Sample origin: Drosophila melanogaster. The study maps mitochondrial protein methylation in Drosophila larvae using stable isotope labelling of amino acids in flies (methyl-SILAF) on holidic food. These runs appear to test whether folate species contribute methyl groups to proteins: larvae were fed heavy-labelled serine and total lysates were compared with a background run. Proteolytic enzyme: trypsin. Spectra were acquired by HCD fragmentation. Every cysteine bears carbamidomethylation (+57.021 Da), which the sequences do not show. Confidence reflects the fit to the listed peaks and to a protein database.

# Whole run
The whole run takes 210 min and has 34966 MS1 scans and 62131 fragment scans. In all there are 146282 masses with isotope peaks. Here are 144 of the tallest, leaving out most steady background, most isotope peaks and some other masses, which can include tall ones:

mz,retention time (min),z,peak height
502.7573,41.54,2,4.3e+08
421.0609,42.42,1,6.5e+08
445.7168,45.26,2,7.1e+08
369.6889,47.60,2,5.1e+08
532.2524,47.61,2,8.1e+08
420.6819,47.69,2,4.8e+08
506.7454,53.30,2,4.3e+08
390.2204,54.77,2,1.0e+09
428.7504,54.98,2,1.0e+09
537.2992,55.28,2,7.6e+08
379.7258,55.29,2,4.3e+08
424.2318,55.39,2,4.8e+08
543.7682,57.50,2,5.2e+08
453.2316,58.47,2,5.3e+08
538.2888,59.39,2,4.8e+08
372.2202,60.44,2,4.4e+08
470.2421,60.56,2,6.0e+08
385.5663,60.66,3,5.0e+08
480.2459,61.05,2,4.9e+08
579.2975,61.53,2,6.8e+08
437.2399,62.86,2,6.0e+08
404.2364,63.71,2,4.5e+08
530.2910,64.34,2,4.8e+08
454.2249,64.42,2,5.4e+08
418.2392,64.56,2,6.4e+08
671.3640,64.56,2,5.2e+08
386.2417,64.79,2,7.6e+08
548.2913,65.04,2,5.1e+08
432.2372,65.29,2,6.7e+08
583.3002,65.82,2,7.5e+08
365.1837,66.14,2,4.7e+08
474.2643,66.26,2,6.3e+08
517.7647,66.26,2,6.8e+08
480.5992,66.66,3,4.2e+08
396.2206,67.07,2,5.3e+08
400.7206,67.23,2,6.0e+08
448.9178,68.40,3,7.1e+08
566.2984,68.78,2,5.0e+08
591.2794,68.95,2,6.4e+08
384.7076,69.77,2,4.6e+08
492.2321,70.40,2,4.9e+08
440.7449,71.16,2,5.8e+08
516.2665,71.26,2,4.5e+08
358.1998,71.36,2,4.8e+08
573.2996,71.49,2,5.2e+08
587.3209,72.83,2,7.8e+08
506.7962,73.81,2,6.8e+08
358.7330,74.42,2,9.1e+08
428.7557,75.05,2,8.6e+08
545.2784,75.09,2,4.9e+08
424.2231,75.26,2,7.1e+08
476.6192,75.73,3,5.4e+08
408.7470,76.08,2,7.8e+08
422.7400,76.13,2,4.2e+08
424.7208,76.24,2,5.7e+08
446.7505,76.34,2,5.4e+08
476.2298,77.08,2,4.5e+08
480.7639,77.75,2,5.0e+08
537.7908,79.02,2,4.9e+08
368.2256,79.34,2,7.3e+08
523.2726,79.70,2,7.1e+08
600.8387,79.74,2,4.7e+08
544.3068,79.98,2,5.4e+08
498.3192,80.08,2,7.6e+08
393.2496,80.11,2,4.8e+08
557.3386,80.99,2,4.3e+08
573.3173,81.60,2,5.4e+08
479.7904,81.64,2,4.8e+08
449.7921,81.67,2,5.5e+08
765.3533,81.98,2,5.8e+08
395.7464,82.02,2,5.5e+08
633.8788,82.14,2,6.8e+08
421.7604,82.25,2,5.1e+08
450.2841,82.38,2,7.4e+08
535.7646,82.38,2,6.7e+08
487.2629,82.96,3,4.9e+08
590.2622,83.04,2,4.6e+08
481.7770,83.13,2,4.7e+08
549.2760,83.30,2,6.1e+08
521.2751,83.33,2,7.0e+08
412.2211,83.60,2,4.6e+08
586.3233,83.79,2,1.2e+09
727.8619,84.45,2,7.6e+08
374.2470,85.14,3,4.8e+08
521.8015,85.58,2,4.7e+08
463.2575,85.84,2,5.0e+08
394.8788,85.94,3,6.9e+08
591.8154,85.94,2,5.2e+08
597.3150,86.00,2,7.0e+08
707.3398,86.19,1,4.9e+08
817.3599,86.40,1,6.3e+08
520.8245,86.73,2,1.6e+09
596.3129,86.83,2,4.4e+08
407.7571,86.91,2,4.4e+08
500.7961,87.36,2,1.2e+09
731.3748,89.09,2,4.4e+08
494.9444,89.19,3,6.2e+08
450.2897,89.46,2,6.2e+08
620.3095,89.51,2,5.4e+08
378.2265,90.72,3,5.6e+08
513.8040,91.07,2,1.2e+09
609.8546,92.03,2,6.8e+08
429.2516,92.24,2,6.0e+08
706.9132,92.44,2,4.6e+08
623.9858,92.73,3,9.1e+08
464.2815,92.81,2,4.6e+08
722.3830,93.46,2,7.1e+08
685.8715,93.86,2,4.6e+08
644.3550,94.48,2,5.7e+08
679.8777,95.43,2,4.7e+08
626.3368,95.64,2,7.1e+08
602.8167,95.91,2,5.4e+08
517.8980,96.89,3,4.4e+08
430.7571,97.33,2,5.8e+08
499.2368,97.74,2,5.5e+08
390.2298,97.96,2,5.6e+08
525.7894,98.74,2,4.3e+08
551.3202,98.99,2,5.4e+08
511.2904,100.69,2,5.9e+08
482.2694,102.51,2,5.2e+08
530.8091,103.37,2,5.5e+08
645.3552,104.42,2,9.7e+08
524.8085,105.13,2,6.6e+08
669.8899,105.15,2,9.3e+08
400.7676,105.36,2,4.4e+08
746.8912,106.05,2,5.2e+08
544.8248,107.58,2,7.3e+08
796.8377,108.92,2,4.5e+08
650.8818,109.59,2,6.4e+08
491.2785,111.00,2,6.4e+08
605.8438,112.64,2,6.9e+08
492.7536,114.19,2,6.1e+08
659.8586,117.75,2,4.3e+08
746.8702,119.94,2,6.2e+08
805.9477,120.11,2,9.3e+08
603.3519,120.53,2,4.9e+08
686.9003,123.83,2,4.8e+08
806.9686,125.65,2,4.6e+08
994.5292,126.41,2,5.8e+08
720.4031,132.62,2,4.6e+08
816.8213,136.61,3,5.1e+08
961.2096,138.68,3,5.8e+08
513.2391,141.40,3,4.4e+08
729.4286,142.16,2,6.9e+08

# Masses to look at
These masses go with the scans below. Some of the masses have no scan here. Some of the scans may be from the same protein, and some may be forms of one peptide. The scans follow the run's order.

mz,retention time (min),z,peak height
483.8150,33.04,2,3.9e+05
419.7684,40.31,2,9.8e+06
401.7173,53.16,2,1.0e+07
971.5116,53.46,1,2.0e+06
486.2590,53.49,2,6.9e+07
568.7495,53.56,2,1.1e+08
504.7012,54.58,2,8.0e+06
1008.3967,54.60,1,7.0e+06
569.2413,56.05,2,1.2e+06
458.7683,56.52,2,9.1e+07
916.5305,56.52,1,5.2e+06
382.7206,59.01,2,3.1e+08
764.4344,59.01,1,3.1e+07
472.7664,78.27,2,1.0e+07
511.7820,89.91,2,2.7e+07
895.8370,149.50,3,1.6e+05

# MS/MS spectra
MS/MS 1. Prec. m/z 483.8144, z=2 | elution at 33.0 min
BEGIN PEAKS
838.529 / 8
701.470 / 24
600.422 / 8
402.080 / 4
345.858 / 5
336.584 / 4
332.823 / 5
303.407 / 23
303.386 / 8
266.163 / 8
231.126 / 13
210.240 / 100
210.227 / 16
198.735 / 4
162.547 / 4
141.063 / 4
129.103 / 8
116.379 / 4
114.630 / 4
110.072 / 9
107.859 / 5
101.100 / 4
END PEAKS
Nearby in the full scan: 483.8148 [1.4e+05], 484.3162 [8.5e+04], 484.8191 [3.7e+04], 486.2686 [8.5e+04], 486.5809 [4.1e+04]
Proposed peptide: KHTALLRK
ID confidence: 90%
Source protein: Cytochrome b-c1 complex subunit 8 (UQCR-Q, Q9VVH5)
Fragment annotation:
mz,ion
600.422,y5
701.470,y6
838.529,y7
266.163,b2
129.103,y1-H2O
110.072,imm(H)

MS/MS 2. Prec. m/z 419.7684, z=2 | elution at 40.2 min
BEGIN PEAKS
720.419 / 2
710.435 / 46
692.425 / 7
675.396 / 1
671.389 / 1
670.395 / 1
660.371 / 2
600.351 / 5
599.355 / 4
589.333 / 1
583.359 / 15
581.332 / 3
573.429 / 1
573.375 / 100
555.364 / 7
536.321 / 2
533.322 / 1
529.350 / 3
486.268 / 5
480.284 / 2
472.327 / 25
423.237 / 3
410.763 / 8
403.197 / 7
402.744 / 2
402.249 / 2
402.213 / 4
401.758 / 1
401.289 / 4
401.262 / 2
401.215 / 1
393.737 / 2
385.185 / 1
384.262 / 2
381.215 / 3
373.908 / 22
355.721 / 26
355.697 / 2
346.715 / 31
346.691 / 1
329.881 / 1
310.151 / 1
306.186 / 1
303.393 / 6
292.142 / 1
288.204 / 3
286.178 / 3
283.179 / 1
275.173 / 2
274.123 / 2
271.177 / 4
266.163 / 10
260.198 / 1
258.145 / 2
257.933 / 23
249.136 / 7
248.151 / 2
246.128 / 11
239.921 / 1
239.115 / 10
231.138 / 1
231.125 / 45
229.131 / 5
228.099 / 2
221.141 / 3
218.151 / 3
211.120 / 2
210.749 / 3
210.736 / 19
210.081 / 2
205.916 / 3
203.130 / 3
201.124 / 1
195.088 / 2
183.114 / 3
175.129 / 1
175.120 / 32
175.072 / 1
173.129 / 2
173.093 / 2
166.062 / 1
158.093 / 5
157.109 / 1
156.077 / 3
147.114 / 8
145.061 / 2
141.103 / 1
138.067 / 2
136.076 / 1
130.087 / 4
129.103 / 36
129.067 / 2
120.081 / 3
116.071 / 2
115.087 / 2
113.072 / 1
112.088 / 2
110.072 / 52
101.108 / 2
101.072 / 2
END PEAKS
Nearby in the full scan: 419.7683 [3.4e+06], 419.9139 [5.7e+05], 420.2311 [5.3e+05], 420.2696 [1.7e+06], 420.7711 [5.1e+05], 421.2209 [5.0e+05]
Relative to scan 1, this peptide measures about 128.09 Da lighter. The peaks in common include scan 1's b2. Shifted by that mass: scan 1's y5 to 472.327 (y4 here), y6 to 573.375 (y5 here), y7 to 710.435 (y6 here).
Proposed peptide: KHTALLR
ID confidence: 99%
Source protein: Cytochrome b-c1 complex subunit 8 (UQCR-Q, Q9VVH5)
Fragment annotation:
mz,ion
175.120,y1
288.204,y2
401.289,y3
472.327,y4
573.375,y5
710.435,y6
355.721,y6++
266.163,b2
157.109,y1-H2O
158.093,y1-NH3
271.177,y2-NH3
384.262,y3-NH3
555.364,y5-H2O
692.425,y6-H2O
346.715,y6-H2O++
248.151,b2-H2O
249.136,b2-NH3
533.322,b5-H2O
101.108,a1
410.763,p-H2O++
173.093,TA internal
211.120,HT-CO internal
239.115,HT internal
286.178,TAL internal
292.142,HTA-H2O internal
310.151,HTA internal
423.237,HTAL internal
110.072,imm(H)
112.088,imm(R-NH3)

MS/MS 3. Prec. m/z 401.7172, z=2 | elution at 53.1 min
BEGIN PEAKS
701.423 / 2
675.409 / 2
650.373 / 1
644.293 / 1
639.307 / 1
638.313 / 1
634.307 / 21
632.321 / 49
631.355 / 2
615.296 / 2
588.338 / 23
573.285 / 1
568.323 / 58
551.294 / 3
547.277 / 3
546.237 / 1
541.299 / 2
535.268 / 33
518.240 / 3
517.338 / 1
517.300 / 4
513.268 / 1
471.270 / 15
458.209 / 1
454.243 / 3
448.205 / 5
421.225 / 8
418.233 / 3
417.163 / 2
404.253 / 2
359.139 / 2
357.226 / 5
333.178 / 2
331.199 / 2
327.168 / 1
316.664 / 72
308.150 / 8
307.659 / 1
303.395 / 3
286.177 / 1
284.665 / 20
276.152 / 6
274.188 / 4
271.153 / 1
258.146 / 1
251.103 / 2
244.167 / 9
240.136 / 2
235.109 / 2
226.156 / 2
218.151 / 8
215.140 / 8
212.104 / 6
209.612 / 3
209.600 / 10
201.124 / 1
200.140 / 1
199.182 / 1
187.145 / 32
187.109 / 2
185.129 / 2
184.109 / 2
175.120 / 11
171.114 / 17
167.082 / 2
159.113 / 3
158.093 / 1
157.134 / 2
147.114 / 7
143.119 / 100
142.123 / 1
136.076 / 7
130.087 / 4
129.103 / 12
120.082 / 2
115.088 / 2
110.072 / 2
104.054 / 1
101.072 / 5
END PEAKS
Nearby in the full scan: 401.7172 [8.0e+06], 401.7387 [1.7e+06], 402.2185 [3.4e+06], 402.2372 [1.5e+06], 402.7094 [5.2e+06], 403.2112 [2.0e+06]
Proposed peptide: GLPNM[+15.9949]VR
ID confidence: 99%
Source protein: Cytochrome b-c1 complex subunit 8 (UQCR-Q, Q9VVH5)
Fragment annotation:
mz,ion
175.120,y1
274.188,y2
421.225,y3
535.268,y4
632.321,y5
316.664,y5++
171.114,b2
158.093,y1-NH3
357.226,y3-CH4SO
471.270,y4-CH4SO
518.240,y4-NH3
568.323,y5-CH4SO
615.296,y5-NH3
284.665,y5-CH4SO++
308.150,y5-NH3++
143.119,a2
184.109,PN-CO internal
212.104,PN internal
359.139,PNM[+15.9949] internal
458.209,PNM[+15.9949]V internal
104.054,imm(M)

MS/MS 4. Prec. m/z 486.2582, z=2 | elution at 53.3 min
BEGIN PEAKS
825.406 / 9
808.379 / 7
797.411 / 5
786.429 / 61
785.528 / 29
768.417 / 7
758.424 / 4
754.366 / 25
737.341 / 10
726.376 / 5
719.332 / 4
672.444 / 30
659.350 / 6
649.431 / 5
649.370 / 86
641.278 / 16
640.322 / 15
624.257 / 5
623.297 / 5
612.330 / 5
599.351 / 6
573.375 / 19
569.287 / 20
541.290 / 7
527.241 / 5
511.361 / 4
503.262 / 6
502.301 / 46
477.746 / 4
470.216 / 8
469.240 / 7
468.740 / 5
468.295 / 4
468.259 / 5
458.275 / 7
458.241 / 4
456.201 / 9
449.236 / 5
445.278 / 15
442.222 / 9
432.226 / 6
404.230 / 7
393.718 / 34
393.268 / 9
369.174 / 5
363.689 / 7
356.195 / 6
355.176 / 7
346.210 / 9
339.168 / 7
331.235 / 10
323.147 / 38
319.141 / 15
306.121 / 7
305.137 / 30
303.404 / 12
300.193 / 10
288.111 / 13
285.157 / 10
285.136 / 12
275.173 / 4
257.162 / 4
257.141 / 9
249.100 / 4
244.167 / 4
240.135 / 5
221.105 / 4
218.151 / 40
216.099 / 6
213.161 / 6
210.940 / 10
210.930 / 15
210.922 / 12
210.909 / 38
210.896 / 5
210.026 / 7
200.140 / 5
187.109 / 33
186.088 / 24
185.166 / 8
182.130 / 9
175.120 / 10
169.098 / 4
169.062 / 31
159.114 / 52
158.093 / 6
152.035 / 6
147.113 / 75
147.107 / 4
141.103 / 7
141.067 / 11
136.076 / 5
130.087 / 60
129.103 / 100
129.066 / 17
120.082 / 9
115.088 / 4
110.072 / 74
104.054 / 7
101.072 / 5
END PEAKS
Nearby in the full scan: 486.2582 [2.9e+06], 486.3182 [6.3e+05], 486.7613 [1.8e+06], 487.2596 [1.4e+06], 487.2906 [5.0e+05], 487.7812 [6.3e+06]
Proposed peptide: GQHFGNLAK
ID confidence: 99%
Source protein: Cytochrome b-c1 complex subunit 8 (UQCR-Q, Q9VVH5)
Fragment annotation:
mz,ion
147.113,y1
218.151,y2
331.235,y3
445.278,y4
502.301,y5
649.370,y6
786.429,y7
393.718,y7++
186.088,b2
323.147,b3
470.216,b4
527.241,b5
641.278,b6
754.366,b7
825.406,b8
129.103,y1-H2O
130.087,y1-NH3
200.140,y2-H2O
449.236,y8-NH3++
169.062,b2-NH3
305.137,b3-H2O
306.121,b3-NH3
624.257,b6-NH3
737.341,b7-NH3
369.174,b7-NH3++
808.379,b8-NH3
158.093,a2
442.222,a4
726.376,a7
797.411,a8
477.746,p-NH3++
257.141,HF-CO internal
285.136,HF internal
285.157,GNL internal
319.141,FGN internal
356.195,GNLA internal
432.226,FGNL internal
456.201,HFGN internal
101.072,imm(Q)
110.072,imm(H)
120.082,imm(F)

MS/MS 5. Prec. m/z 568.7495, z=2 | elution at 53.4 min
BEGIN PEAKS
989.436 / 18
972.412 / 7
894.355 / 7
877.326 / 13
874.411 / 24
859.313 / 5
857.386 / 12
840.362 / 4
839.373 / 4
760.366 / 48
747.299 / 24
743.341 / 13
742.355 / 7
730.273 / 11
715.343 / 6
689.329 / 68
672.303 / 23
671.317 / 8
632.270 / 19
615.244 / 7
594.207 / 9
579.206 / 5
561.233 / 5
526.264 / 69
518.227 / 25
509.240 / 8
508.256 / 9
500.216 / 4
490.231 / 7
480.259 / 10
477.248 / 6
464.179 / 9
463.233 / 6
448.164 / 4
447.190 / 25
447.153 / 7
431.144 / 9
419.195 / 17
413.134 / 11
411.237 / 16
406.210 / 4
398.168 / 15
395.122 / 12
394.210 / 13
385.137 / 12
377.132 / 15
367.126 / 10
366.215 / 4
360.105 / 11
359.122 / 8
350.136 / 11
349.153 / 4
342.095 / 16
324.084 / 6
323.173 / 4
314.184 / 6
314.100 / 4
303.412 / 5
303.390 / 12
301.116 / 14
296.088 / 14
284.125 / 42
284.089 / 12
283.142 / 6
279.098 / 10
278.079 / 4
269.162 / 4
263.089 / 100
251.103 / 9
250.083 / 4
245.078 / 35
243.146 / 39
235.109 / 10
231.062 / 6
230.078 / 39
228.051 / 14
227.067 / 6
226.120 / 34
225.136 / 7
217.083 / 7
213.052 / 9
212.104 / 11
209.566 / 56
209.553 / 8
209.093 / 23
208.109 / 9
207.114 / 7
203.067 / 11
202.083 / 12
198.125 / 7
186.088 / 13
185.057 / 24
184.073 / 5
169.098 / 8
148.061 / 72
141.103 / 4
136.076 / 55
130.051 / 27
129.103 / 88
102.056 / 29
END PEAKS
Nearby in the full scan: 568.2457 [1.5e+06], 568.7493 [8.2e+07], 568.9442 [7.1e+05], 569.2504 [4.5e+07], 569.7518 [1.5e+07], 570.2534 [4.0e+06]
Proposed peptide: KNPADYANDE
ID confidence: 99%
Source protein: Cytochrome b-c1 complex subunit 8 (UQCR-Q, Q9VVH5)
Fragment annotation:
mz,ion
148.061,y1
263.089,y2
377.132,y3
894.355,y8
243.146,b2
411.237,b4
526.264,b5
689.329,b6
760.366,b7
874.411,b8
989.436,b9
130.051,y1-H2O
245.078,y2-H2O
359.122,y3-H2O
360.105,y3-NH3
431.144,y4-NH3
594.207,y5-NH3
877.326,y8-NH3
225.136,b2-H2O
226.120,b2-NH3
323.173,b3-NH3
394.210,b4-NH3
508.256,b5-H2O
509.240,b5-NH3
671.317,b6-H2O
672.303,b6-NH3
742.355,b7-H2O
743.341,b7-NH3
857.386,b8-NH3
972.412,b9-NH3
141.103,PA-CO internal
169.098,PA internal
186.088,AN internal
202.083,ND-CO internal
207.114,YA-CO internal
212.104,NP internal
230.078,ND internal
235.109,YA internal
251.103,DY-CO internal
279.098,DY internal
283.142,NPA internal
284.125,PAD internal
301.116,AND internal
349.153,YAN internal
350.136,ADY internal
398.168,NPAD internal
447.190,PADY internal
464.179,DYAN internal
518.227,PADYA internal
632.270,PADYAN internal
102.056,imm(E)
136.076,imm(Y)

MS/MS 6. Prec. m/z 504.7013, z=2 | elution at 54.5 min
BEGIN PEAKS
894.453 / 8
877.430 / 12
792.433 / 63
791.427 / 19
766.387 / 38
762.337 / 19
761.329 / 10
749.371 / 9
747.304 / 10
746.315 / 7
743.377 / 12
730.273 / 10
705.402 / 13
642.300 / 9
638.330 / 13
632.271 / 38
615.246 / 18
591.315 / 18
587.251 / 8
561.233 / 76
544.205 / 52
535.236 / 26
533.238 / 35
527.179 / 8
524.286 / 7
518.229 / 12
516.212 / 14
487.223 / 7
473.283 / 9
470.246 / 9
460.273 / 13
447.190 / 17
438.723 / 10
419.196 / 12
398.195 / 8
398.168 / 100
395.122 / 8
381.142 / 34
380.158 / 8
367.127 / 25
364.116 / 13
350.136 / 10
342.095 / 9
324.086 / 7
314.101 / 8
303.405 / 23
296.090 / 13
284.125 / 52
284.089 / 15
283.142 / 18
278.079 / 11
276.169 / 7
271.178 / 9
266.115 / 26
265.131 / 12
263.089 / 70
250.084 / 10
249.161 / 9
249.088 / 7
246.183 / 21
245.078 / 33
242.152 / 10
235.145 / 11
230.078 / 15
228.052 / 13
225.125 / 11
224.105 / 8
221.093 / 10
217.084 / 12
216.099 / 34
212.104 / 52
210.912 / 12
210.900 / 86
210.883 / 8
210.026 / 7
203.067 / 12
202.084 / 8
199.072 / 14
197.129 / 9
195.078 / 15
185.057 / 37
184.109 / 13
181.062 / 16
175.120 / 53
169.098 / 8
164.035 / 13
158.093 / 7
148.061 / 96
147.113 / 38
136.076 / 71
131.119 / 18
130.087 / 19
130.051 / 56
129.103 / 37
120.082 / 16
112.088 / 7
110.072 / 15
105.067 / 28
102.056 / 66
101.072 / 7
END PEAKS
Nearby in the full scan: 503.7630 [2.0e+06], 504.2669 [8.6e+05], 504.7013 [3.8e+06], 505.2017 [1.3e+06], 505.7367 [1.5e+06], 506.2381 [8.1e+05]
Against scan 5, the neutral mass is about 128.10 Da lighter. Recurring here: scan 5's y1 and y2. Shifted by that mass: scan 5's b4 to 283.142 (b3 here), b5 to 398.168 (b4 here), b6 to 561.233 (b5 here), b7 to 632.271 (b6 here), b8 to 746.315 (b7 here).
Proposed peptide: NPADYANDE
ID confidence: 99%
Source protein: Cytochrome b-c1 complex subunit 8 (UQCR-Q, Q9VVH5)
Fragment annotation:
mz,ion
148.061,y1
263.089,y2
212.104,b2
283.142,b3
398.168,b4
561.233,b5
632.271,b6
746.315,b7
130.051,y1-H2O
245.078,y2-H2O
195.078,b2-NH3
265.131,b3-H2O
266.115,b3-NH3
380.158,b4-H2O
381.142,b4-NH3
544.205,b5-NH3
615.246,b6-NH3
184.109,a2
533.238,a5
284.125,PAD internal
350.136,ADY internal
447.190,PADY internal
518.229,PADYA internal
102.056,imm(E)
136.076,imm(Y)

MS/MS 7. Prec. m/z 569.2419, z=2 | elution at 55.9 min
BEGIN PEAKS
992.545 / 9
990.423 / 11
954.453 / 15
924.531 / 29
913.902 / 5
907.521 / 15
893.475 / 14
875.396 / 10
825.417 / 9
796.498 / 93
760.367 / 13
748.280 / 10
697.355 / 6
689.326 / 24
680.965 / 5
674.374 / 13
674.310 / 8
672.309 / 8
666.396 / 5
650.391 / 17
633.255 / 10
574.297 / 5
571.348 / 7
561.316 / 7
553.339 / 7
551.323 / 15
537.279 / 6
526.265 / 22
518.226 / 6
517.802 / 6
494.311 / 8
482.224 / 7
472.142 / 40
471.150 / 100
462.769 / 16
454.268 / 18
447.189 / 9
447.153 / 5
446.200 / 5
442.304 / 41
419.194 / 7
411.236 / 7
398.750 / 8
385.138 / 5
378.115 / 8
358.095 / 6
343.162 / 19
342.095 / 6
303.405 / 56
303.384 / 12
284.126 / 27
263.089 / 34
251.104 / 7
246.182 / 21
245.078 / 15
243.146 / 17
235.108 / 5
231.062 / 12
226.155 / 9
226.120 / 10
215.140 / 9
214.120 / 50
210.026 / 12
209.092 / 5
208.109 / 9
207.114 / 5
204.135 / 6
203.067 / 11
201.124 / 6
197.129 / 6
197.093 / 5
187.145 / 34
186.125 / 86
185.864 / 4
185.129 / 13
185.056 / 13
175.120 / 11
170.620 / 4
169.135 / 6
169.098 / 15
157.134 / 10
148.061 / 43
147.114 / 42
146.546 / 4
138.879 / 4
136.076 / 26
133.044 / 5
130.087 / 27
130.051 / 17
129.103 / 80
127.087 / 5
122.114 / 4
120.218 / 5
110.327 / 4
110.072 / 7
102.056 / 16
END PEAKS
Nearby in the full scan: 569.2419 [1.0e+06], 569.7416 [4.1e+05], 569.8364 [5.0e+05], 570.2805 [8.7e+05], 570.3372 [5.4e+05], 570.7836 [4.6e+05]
Against scan 5, the neutral mass is about 0.98 Da heavier. Shared peaks include that scan's b2, b4, b5, b6, b7, y1 and y2. Shifted by that mass: scan 5's b8 to 875.396, b9 to 990.423, y3 to 378.115.
Proposed peptide: KNPADYAN[+0.9840]DE
ID confidence: 99%
Source protein: Cytochrome b-c1 complex subunit 8 (UQCR-Q, Q9VVH5)
Fragment annotation:
mz,ion
148.061,y1
263.089,y2
378.115,y3
243.146,b2
411.236,b4
526.265,b5
689.326,b6
760.367,b7
875.396,b8
990.423,b9
130.051,y1-H2O
245.078,y2-H2O
226.120,b2-NH3
102.056,imm(E)
136.076,imm(Y)

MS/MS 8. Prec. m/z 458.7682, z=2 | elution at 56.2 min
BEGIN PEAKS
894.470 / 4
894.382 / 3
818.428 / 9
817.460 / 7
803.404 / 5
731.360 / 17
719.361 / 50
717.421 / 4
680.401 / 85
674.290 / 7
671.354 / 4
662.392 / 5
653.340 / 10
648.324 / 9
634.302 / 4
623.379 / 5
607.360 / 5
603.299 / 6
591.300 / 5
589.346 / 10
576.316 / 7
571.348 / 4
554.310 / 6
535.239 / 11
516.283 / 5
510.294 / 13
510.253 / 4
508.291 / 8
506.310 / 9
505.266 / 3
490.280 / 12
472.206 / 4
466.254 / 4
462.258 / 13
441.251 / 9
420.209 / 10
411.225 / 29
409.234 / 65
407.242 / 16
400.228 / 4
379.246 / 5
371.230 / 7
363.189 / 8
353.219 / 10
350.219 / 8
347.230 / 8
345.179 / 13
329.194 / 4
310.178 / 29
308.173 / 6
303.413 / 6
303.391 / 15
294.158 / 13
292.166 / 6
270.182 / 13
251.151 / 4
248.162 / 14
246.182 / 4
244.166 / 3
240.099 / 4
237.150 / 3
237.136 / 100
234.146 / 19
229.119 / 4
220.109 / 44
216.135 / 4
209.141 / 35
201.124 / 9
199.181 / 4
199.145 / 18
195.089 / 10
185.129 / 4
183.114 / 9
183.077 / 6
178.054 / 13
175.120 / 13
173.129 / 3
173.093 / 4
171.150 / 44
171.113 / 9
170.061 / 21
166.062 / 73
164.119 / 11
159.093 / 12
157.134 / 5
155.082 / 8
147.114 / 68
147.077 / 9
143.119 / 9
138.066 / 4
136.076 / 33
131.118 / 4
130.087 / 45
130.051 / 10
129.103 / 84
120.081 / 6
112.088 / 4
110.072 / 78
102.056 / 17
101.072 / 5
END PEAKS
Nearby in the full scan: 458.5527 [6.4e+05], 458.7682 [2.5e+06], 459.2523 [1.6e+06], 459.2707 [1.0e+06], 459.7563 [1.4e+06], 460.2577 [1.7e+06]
Proposed peptide: VHGIVTYK
ID confidence: 99%
Source protein: Cytochrome b-c1 complex subunit 8 (UQCR-Q, Q9VVH5)
Fragment annotation:
mz,ion
147.114,y1
310.178,y2
411.225,y3
510.294,y4
623.379,y5
680.401,y6
817.460,y7
409.234,y7++
237.136,b2
294.158,b3
407.242,b4
506.310,b5
607.360,b6
129.103,y1-H2O
130.087,y1-NH3
292.166,y2-H2O
662.392,y6-H2O
400.228,y7-H2O++
589.346,b6-H2O
209.141,a2
379.246,a4
143.119,GI-CO internal
171.113,GI internal
173.129,VT-CO internal
183.114,VT-H2O internal
195.089,HG internal
201.124,VT internal
270.182,GIV internal
308.173,HGI internal
371.230,GIVT internal
110.072,imm(H)
136.076,imm(Y)

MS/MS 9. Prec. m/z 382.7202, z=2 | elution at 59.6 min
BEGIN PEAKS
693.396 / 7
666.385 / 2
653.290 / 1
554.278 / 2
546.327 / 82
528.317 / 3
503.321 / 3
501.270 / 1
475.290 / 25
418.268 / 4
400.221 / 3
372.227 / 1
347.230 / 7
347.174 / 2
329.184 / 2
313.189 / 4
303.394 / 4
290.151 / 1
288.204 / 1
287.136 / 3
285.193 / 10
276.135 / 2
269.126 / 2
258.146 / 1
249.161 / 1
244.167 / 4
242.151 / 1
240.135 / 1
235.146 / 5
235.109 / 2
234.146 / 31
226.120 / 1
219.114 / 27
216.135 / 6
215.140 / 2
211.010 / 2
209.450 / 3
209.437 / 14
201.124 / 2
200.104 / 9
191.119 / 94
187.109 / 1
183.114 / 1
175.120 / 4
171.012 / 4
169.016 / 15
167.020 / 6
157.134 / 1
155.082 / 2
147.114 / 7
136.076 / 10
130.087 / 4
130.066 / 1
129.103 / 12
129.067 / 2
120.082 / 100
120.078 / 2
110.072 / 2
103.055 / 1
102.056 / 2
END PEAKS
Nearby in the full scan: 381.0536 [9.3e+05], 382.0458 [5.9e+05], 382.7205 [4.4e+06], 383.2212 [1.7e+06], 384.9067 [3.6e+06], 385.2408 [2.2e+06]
Proposed peptide: AFAGAISK
ID confidence: 99%
Source protein: Cytochrome b-c1 complex subunit 8 (UQCR-Q, Q9VVH5)
Fragment annotation:
mz,ion
147.114,y1
234.146,y2
347.230,y3
418.268,y4
475.290,y5
546.327,y6
693.396,y7
219.114,b2
290.151,b3
347.174,b4
129.103,y1-H2O
130.087,y1-NH3
216.135,y2-H2O
201.124,y4-NH3++
528.317,y6-H2O
191.119,a2
129.067,AG internal
200.104,AGA internal
242.151,GAI internal
276.135,FAG internal
313.189,AGAI internal
329.184,GAIS internal
120.082,imm(F)

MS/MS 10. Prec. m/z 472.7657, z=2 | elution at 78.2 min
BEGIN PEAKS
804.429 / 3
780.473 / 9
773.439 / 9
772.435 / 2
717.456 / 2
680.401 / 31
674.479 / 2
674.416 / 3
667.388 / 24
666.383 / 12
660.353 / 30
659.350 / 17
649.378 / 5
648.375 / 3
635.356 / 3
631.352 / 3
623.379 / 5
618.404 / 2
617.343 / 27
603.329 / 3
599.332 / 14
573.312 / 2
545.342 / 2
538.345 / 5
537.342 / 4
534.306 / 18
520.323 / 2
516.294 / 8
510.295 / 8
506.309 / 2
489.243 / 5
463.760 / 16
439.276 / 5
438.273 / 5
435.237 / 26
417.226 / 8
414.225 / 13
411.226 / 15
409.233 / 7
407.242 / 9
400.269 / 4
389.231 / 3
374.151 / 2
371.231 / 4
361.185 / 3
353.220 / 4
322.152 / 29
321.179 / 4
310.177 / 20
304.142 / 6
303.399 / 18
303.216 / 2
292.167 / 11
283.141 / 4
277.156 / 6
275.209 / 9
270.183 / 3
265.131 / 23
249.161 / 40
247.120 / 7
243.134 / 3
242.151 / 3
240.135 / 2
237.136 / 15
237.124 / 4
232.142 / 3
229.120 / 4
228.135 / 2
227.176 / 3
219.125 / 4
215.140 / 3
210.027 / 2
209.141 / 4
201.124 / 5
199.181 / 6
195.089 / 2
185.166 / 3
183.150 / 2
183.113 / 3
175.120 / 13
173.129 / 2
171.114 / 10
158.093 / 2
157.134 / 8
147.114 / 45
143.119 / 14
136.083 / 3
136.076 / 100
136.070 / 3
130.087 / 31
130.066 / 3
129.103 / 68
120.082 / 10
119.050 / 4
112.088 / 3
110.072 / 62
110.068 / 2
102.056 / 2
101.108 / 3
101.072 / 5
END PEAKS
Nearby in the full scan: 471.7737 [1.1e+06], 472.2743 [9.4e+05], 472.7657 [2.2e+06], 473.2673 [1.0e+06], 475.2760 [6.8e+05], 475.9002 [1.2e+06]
Compared with scan 8, the neutral mass is about 28.00 Da heavier. Shared peaks include scan 8's y1, y2, y3, y4, y5, y6 and y7++. Moved by the same mass: that scan's b2 to 265.131, b3 to 322.152, b4 to 435.237, b5 to 534.306, b6 to 635.356.
Proposed peptide: [+27.9949]-VHGIVTYK
ID confidence: 90%
Source protein: Cytochrome b-c1 complex subunit 8 (UQCR-Q, Q9VVH5)
Fragment annotation:
mz,ion
147.114,y1
310.177,y2
411.226,y3
510.295,y4
623.379,y5
680.401,y6
409.233,y7++
265.131,b2
322.152,b3
435.237,b4
534.306,b5
635.356,b6
129.103,y1-H2O
130.087,y1-NH3
292.167,y2-H2O
247.120,b2-H2O
304.142,b3-H2O
417.226,b4-H2O
516.294,b5-H2O
617.343,b6-H2O
237.136,a2
407.242,a4
506.309,a5
463.760,p-H2O++
143.119,GI-CO internal
171.114,GI internal
173.129,VT-CO internal
183.113,VT-H2O internal
195.089,HG internal
201.124,VT internal
270.183,GIV internal
371.231,GIVT internal
101.108,imm(K)
110.072,imm(H)
136.076,imm(Y)

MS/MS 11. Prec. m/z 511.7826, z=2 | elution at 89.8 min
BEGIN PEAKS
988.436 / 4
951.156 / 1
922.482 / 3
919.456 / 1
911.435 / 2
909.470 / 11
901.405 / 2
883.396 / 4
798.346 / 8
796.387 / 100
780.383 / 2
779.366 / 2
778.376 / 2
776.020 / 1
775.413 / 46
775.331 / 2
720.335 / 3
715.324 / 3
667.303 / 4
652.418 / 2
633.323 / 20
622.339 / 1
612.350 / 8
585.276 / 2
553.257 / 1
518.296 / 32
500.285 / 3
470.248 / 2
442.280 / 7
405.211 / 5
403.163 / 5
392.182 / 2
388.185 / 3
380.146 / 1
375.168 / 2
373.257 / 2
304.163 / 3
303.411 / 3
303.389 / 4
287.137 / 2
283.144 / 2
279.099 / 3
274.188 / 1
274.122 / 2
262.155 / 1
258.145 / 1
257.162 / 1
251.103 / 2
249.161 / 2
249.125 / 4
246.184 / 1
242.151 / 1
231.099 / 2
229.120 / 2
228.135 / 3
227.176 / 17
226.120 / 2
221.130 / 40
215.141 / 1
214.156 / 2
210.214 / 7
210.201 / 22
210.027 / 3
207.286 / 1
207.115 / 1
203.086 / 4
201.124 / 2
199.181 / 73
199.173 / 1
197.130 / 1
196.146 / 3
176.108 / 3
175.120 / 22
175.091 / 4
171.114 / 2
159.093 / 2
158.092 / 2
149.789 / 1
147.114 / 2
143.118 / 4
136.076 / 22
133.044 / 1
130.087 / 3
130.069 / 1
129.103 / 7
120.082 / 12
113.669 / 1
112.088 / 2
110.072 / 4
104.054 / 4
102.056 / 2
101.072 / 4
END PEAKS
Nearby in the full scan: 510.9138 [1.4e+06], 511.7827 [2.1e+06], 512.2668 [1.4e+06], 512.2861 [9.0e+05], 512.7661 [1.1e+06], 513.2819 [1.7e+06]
Proposed peptide: LIYDLTER
ID confidence: 99%
Source protein: Cytochrome b-c1 complex subunit 8 (UQCR-Q, Q9VVH5)
Fragment annotation:
mz,ion
175.120,y1
304.163,y2
405.211,y3
518.296,y4
633.323,y5
796.387,y6
909.470,y7
227.176,b2
158.092,y1-NH3
287.137,y2-NH3
388.185,y3-NH3
500.285,y4-H2O
778.376,y6-H2O
779.366,y6-NH3
199.181,a2
197.130,LT-H2O internal
201.124,DL-CO internal
215.141,LT internal
229.120,DL internal
231.099,TE internal
251.103,YD-CO internal
279.099,YD internal
392.182,IYD internal
102.056,imm(E)
112.088,imm(R-NH3)
136.076,imm(Y)

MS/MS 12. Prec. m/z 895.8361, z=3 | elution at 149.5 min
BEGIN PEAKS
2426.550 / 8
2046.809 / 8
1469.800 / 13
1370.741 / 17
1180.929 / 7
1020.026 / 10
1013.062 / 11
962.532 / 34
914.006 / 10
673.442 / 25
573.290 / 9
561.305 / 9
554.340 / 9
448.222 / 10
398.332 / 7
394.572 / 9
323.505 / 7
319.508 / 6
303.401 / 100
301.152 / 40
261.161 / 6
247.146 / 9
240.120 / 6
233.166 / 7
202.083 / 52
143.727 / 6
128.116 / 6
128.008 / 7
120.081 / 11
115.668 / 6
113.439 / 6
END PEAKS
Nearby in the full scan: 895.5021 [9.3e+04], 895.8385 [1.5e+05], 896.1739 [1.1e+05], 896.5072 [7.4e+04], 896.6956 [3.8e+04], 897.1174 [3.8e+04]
Proposed peptide: SNVFIVTPPFIVGYLIYDLTERK picked at isotope +1
ID confidence: 90%
Source protein: Cytochrome b-c1 complex subunit 8 (UQCR-Q, Q9VVH5)
Fragment annotation:
mz,ion
1370.741,y11
1469.800,y12
914.006,y15++
962.532,y16++
1013.062,y17++
202.083,b2
301.152,b3
448.222,b4
561.305,b5
233.166,FI-CO internal
247.146,VF internal
261.161,FI internal
554.340,PPFIV internal
120.081,imm(F)

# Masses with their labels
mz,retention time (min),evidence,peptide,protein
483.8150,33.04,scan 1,KHTALLRK,UQCR-Q
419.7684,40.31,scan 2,KHTALLR,UQCR-Q
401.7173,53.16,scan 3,GLPNM[+15.9949]VR,UQCR-Q
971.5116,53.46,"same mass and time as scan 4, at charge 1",GQHFGNLAK,UQCR-Q
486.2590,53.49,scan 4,GQHFGNLAK,UQCR-Q
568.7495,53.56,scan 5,KNPADYANDE,UQCR-Q
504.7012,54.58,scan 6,NPADYANDE,UQCR-Q
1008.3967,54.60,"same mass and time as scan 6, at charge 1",NPADYANDE,UQCR-Q
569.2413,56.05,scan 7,KNPADYAN[+0.9840]DE,UQCR-Q
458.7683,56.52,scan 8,VHGIVTYK,UQCR-Q
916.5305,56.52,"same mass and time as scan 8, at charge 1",VHGIVTYK,UQCR-Q
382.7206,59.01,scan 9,AFAGAISK,UQCR-Q
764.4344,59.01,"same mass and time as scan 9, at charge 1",AFAGAISK,UQCR-Q
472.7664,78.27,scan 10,[+27.9949]-VHGIVTYK,UQCR-Q
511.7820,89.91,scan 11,LIYDLTER,UQCR-Q
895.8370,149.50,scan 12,SNVFIVTPPFIVGYLIYDLTERK picked at isotope +1,UQCR-Q

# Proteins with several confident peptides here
- Scans 1, 2, 3, 4, 5, 6, 7, 8, 9, 10, 11 and 12: 10 peptides of Cytochrome b-c1 complex subunit 8 (UQCR-Q, Q9VVH5). These scans cover residues 9-25, 33-47 and 51-89 of its 89 residues.